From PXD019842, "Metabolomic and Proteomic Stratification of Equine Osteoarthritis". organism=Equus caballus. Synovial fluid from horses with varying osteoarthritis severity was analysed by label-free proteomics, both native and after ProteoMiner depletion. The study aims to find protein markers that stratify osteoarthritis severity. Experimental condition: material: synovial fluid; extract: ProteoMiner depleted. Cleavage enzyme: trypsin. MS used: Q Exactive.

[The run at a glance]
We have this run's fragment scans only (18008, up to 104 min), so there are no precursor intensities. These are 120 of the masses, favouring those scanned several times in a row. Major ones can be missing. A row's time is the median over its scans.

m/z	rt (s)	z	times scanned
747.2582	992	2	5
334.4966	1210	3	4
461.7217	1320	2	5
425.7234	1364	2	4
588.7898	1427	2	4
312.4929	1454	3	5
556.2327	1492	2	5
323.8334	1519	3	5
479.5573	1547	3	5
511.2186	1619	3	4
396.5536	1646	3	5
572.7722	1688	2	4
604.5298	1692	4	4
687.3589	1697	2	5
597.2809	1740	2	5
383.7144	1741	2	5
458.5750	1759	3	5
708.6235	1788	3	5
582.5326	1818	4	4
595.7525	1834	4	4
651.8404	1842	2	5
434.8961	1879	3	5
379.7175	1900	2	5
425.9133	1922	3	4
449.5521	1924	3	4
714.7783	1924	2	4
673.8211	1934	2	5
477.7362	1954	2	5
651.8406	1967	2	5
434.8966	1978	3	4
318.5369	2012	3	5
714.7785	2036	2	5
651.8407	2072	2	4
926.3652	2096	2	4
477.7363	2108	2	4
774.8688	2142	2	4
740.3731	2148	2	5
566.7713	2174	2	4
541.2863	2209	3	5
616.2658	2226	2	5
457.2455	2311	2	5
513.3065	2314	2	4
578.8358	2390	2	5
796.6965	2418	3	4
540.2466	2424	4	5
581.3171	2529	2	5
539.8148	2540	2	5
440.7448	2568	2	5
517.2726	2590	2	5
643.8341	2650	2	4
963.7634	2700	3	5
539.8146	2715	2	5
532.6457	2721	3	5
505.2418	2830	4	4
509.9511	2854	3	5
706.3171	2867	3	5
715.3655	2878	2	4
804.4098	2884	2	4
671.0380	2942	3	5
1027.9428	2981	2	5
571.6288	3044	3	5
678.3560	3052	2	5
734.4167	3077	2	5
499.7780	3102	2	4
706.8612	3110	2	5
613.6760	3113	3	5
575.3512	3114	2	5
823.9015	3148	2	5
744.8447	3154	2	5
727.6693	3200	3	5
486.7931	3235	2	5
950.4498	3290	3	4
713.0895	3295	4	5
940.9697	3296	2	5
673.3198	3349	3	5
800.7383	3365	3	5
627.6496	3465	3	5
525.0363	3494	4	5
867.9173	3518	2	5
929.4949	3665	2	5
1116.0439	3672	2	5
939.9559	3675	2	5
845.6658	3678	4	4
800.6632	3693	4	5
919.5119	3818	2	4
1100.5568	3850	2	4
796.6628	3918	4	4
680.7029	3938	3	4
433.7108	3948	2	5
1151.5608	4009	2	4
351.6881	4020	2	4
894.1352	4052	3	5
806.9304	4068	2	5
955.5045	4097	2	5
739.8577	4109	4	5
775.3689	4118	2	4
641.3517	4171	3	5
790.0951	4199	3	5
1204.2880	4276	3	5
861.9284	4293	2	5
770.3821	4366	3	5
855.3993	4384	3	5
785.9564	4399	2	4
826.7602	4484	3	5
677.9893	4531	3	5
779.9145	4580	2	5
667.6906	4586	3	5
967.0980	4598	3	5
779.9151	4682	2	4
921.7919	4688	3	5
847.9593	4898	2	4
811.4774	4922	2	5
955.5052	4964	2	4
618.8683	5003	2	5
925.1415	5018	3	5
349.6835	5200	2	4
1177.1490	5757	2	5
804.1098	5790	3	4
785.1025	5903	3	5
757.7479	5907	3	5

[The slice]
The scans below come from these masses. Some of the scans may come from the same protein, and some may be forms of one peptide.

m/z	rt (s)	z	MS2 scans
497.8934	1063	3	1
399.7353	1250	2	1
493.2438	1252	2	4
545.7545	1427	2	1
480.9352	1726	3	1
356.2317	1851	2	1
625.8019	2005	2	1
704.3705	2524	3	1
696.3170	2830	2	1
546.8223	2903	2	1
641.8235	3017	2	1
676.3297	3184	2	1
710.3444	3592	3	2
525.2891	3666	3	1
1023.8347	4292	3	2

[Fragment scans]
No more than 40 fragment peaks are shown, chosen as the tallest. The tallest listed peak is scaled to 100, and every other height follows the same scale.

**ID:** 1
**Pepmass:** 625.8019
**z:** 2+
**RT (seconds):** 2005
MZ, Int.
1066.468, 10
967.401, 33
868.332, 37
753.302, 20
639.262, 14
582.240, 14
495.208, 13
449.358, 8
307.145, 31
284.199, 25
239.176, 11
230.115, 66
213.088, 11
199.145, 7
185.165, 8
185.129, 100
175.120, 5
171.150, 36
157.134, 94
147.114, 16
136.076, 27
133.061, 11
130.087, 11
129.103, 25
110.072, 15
Best hit: ALVVDNGSGMC[+57.0215]K
Match probability: 0.99
Next best: none in contention
Fragment matches: y1-H2O 129.10, y1-NH3 130.09, y1 147.11, a2 157.13, internal VV-CO 171.15, b2 185.13, internal VV 199.15, b3 284.20, y2 307.15, y4 495.21, y5 582.24, y6 639.26, y7 753.30, y8 868.33, y9 967.40, y10 1066.47

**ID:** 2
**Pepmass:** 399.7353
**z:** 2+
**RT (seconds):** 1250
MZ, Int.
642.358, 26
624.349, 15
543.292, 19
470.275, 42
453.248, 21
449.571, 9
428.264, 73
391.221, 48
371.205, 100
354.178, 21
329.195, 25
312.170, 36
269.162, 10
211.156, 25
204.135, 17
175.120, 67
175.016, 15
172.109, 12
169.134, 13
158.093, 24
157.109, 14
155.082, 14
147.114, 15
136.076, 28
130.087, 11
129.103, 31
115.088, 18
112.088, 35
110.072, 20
Best hit: RVDVPGR
Match probability: 0.99
Next best: none in contention
Fragment matches: imm(R-NH3) 112.09, internal PG 155.08, y1-H2O 157.11, y1-NH3 158.09, y1 175.12, y3-NH3 312.17, y3 329.20, b3-NH3 354.18, b3 371.21, p-NH3++ 391.22, y4 428.26, b4-NH3 453.25, b4 470.28, y5 543.29, b6 624.35, y6 642.36

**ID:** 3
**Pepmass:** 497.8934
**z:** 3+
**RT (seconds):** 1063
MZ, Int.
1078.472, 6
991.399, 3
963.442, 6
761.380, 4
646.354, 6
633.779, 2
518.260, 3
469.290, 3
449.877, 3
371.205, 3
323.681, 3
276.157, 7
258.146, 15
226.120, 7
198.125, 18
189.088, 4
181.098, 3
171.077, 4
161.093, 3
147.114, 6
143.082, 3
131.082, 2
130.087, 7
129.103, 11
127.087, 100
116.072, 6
Best hit: EKPYKC[+57.0215]SYC[+57.0215]EK
Match probability: 0.90
Next best: none in contention
Fragment matches: y1-H2O 129.10, y1-NH3 130.09, y1 147.11, b2 258.15, y2 276.16, b5++ 323.68, b4 518.26, b5 646.35

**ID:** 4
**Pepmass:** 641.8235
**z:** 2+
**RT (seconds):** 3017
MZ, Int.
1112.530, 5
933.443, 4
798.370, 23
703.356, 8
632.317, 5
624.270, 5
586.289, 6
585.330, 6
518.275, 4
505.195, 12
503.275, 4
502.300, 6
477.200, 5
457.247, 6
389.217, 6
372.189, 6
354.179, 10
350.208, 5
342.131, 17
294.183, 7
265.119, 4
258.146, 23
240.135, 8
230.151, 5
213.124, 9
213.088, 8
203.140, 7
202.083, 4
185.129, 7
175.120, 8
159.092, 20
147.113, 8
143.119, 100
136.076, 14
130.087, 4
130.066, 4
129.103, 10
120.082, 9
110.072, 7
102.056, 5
Best hit: [+57.0215]-ISNIPDEYFK
Match probability: 0.85
Next best: none in contention
Fragment matches: imm(E) 102.06, imm(F) 120.08, y1-H2O 129.10, y1-NH3 130.09, imm(Y) 136.08, a1 143.12, y1 147.11, internal SN 202.08, internal PD 213.09, a2 230.15, b2-H2O 240.14, b2 258.15, y2 294.18, internal PDE 342.13, b3-H2O 354.18, b3 372.19, y3 457.25, internal PDEY 505.20, y4 586.29, y6 798.37, y9 1112.53

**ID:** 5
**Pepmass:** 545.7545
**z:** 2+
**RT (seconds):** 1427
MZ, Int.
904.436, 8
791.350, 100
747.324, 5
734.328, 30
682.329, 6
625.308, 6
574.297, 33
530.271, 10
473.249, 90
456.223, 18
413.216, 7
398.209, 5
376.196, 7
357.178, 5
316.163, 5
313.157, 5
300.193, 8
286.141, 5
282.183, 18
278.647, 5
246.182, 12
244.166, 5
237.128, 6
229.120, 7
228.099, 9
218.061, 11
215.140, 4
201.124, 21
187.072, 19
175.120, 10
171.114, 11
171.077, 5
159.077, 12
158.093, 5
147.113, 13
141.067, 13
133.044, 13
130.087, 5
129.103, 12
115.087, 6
Best hit: ADIGC[+57.0215]TPGSGR
Match probability: 0.99
Next best: none in contention
Fragment matches: imm(C(cam)) 133.04, y1-NH3 158.09, a2 159.08, internal IG 171.11, y1 175.12, b2 187.07, internal DI-CO 201.12, internal GC[+57.0215] 218.06, internal DI 229.12, y5++ 237.13, y6-H2O++ 278.65, internal DIG 286.14, b4 357.18, y4 376.20, y5-NH3 456.22, y5 473.25, y6 574.30, y7 734.33, y8 791.35, y9 904.44

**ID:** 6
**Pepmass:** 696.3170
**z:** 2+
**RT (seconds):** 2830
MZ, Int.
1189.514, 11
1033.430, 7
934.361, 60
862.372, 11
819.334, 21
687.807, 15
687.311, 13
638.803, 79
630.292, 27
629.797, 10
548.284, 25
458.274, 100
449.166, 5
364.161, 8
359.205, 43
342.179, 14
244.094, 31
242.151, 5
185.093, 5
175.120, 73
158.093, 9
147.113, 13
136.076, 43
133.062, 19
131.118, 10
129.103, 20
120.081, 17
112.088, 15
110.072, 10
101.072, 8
Best hit: DQYYNIDVPSR with a sodium ion in place of a proton (+21.982 Da); the site is not settled
Match probability: 0.85
Next best: none in contention
Fragment matches: imm(Q) 101.07, imm(R-NH3) 112.09, imm(Y) 136.08, y1-NH3 158.09, y1 175.12, internal PS 185.09, b2 244.09, y3-NH3 342.18, y3 359.21, y4 458.27, y10-H2O++ 629.80, y10-NH3++ 630.29, y10++ 638.80, p-H2O++ 687.31, p-NH3++ 687.81, b7 934.36, b8 1033.43

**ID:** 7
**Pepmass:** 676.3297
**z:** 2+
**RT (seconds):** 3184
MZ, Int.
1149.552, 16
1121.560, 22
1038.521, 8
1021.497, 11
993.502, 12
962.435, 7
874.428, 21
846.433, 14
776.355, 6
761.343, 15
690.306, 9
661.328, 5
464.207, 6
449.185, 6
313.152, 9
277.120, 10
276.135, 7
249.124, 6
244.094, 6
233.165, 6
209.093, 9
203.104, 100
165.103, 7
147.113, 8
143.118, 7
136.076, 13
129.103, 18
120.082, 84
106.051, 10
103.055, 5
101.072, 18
Best hit: FRC[+57.0215]PEALFQPS
Match probability: 0.50
Next best: FRC[+57.0215]PEAIFQPS (confidence 0.50)
I/L variants: identical fragment masses.
Fragment matches for the leading candidate: imm(Q) 101.07, y1 106.05, imm(F) 120.08, y2 203.10, internal FQ 276.14, y3-H2O 313.15, b3 464.21, b5 690.31, b6 761.34, a7 846.43, b7 874.43, a8 993.50, b8 1021.50, a9 1121.56, b9 1149.55

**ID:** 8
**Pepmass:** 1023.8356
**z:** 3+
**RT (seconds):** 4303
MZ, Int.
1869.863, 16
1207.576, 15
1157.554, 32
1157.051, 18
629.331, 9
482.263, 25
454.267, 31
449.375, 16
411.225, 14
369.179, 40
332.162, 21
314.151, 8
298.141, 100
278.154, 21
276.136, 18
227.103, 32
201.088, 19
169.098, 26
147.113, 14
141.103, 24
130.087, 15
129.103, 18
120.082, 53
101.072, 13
Best hit: APEALFQPSFLGMESSGIHETTFNSIMK
Match probability: 0.90
Next best: none in contention
Fragment matches: imm(Q) 101.07, imm(F) 120.08, y1-H2O 129.10, y1-NH3 130.09, a2 141.10, y1 147.11, b2 169.10, internal EA 201.09, internal PE 227.10, internal FQ 276.14, y2 278.15, b3 298.14, internal PSF-H2O 314.15, internal PSF 332.16, b4 369.18, internal PEAL 411.23, a5 454.27, b5 482.26, b6 629.33, y21++ 1157.05, b22-NH3++ 1157.55, y10 1207.58

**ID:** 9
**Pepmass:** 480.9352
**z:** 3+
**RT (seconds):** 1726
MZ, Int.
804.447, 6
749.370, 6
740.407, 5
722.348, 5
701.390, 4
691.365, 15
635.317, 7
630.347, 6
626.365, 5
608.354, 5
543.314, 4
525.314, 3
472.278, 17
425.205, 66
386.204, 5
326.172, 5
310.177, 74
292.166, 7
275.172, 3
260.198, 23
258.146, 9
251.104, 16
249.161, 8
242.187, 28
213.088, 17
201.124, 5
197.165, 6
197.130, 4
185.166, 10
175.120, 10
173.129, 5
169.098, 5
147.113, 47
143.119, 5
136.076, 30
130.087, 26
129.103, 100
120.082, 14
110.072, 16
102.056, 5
Best hit: LSRPATNASAPDLK
Match probability: 0.99
Next best: none in contention
Fragment matches: y1-H2O 129.10, y1-NH3 130.09, y1 147.11, a2 173.13, b2 201.12, y2-H2O 242.19, y2 260.20, internal PDL 326.17, y4 472.28, b5 525.31, y5 543.31, b6-H2O 608.35, b6 626.37, y6 630.35, y7 701.39, b7 740.41

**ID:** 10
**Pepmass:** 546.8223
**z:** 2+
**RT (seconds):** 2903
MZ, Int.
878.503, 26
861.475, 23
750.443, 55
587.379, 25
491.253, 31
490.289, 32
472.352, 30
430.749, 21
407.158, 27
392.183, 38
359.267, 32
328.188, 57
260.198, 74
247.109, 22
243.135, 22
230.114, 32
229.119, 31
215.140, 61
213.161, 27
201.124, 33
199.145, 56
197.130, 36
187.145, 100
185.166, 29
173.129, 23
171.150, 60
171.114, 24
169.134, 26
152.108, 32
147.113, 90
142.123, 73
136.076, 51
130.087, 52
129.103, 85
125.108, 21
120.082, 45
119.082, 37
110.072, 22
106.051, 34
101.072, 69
Best hit: LTQYDLVIK
Match probability: 0.99
Next best: none in contention
Fragment matches: imm(Q) 101.07, y1-H2O 129.10, y1-NH3 130.09, imm(Y) 136.08, y1 147.11, internal LV-CO 185.17, a2 187.15, b2-H2O 197.13, internal DL-CO 201.12, internal LV 213.16, b2 215.14, internal DL 229.12, internal TQ 230.11, y2 260.20, internal DLV 328.19, y3 359.27, internal YDL 392.18, internal QYD 407.16, y7-H2O++ 430.75, y4 472.35, internal YDLV 491.25, y5 587.38, y6 750.44, y7-NH3 861.48, y7 878.50

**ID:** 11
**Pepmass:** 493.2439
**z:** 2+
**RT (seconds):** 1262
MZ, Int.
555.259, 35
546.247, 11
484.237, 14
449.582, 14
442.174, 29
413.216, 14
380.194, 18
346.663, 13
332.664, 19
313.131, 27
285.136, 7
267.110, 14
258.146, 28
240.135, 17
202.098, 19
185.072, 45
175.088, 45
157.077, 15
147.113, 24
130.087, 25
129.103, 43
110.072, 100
Best hit: unidentified

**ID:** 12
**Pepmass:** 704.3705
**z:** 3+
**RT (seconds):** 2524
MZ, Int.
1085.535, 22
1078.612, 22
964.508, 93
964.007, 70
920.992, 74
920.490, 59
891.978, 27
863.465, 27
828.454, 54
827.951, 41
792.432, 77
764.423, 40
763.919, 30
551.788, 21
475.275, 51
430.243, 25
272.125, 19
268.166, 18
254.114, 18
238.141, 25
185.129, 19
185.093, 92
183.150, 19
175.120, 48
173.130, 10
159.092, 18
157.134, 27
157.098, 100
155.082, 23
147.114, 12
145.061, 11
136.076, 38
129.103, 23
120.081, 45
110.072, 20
Best hit: SPSGGAAGPLLTPSQSLDGSRR
Match probability: 0.90
Next best: none in contention
Fragment matches: internal SG 145.06, internal GP 155.08, a2 157.10, y1 175.12, b2 185.09, y4++ 238.14, b3-H2O 254.11, internal GPL 268.17, b3 272.13, y4 475.28, y10++ 551.79, y14++ 763.92, y14++ isotope 764.42, y15++ 792.43, y16++ 827.95, y16++ isotope 828.45, y17++ 863.47, y18++ 891.98, y19++ 920.49, y19++ isotope 920.99, y20++ 964.01, y20++ isotope 964.51, y10-NH3 1085.54

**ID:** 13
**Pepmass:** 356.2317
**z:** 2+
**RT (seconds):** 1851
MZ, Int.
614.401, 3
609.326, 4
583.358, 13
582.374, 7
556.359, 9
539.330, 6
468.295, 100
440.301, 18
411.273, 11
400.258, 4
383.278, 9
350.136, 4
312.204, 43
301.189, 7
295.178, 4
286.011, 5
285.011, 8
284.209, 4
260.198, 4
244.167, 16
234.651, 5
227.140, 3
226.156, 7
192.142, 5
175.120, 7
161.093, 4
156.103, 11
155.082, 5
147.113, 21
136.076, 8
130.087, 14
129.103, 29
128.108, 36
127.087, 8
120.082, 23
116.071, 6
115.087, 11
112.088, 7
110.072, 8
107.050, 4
Best hit: PKGGKPK
Match probability: 0.85
Next best: none in contention
Fragment matches: y1-H2O 129.10, y1-NH3 130.09, y1 147.11, b2 226.16, y2-NH3 227.14, b5++ 234.65, y2 244.17, y4-H2O 411.27, a5 440.30, b5 468.30, y6 614.40

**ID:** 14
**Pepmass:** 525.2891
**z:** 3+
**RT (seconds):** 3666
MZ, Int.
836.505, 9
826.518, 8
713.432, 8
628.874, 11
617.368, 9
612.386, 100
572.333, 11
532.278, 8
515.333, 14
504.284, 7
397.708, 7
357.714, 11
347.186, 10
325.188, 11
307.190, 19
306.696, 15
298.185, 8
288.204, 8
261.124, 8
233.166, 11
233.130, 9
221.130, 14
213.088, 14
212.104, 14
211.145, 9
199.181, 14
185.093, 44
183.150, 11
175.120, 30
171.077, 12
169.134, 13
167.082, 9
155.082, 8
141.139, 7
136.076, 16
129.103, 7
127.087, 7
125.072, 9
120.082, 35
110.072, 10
Best hit: GDPLFSMITPNILR
Match probability: 0.90
Next best: none in contention
Fragment matches: imm(F) 120.08, y1 175.12, y2 288.20, y5-NH3++ 298.19, y5++ 306.70, internal PNI 325.19, y4 515.33, y5 612.39, y6 713.43, y7 826.52

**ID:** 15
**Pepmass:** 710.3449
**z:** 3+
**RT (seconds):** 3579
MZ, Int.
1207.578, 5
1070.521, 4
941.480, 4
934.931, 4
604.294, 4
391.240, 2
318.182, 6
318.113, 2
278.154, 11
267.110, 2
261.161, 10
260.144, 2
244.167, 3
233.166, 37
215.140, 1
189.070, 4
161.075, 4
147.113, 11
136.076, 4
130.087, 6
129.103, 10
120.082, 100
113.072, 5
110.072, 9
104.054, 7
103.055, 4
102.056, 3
Against scan 8, the neutral mass is about 940.47 Da lighter. The peaks in common include that scan's y1, y2 and y10.
Best hit: FLGMESSGIHETTFNSIMK
Match probability: 0.90
Next best: none in contention
Fragment matches: imm(E) 102.06, imm(M) 104.05, imm(H) 110.07, imm(F) 120.08, y1-H2O 129.10, y1-NH3 130.09, y1 147.11, internal GM-CO 161.08, internal GM 189.07, a2 233.17, y2-H2O 260.14, b2 261.16, internal HE 267.11, y2 278.15, internal GME 318.11, b3 318.18, y3 391.24, y10++ 604.29, y17++ 934.93, y8 941.48, y9 1070.52, y10 1207.58

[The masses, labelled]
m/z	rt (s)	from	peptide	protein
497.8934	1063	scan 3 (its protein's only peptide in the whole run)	EKPYKC[+57.0215]SYC[+57.0215]EK	ZFP62 (rests on one peptide)
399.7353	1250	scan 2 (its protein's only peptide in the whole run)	RVDVPGR	CCN5 (rests on one peptide)
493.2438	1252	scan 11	not assigned	-
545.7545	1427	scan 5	ADIGC[+57.0215]TPGSGR	Complement C3 (A0A9L0RG95)
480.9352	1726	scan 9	LSRPATNASAPDLK	MAP4
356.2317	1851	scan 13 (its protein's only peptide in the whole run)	PKGGKPK	H1.12 linker histone, cluster member (A0A9L0TA84) (rests on one peptide)
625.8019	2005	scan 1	ALVVDNGSGMC[+57.0215]K	ACTB
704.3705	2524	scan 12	SPSGGAAGPLLTPSQSLDGSRR	KCTD12
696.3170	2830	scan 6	DQYYNIDVPSR with a sodium ion in place of a proton (+21.982 Da) (unlocalised)	SMB domain-containing protein (F6VTD3)
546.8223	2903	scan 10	LTQYDLVIK	ITIH1
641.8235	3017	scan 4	[+57.0215]-ISNIPDEYFK	LUM
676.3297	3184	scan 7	FRC[+57.0215]PEALFQPS (I or L uncertain)	ACTB
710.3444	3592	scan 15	FLGMESSGIHETTFNSIMK	a variant or close relative of ACTB
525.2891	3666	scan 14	GDPLFSMITPNILR	Complement C3 (A0A9L0RG95)
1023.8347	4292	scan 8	APEALFQPSFLGMESSGIHETTFNSIMK	a variant or close relative of ACTB

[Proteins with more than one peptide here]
- Scans 1, 7, 8 and 15: 4 peptides of Actin, cytoplasmic 1 (ACTB, P60708) or of its close relatives.
- Scans 5 and 14: 2 peptides of Complement C3 (C3, A0A9L0RG95). These scans cover residues 96-109 and 695-705 of its 1736 residues.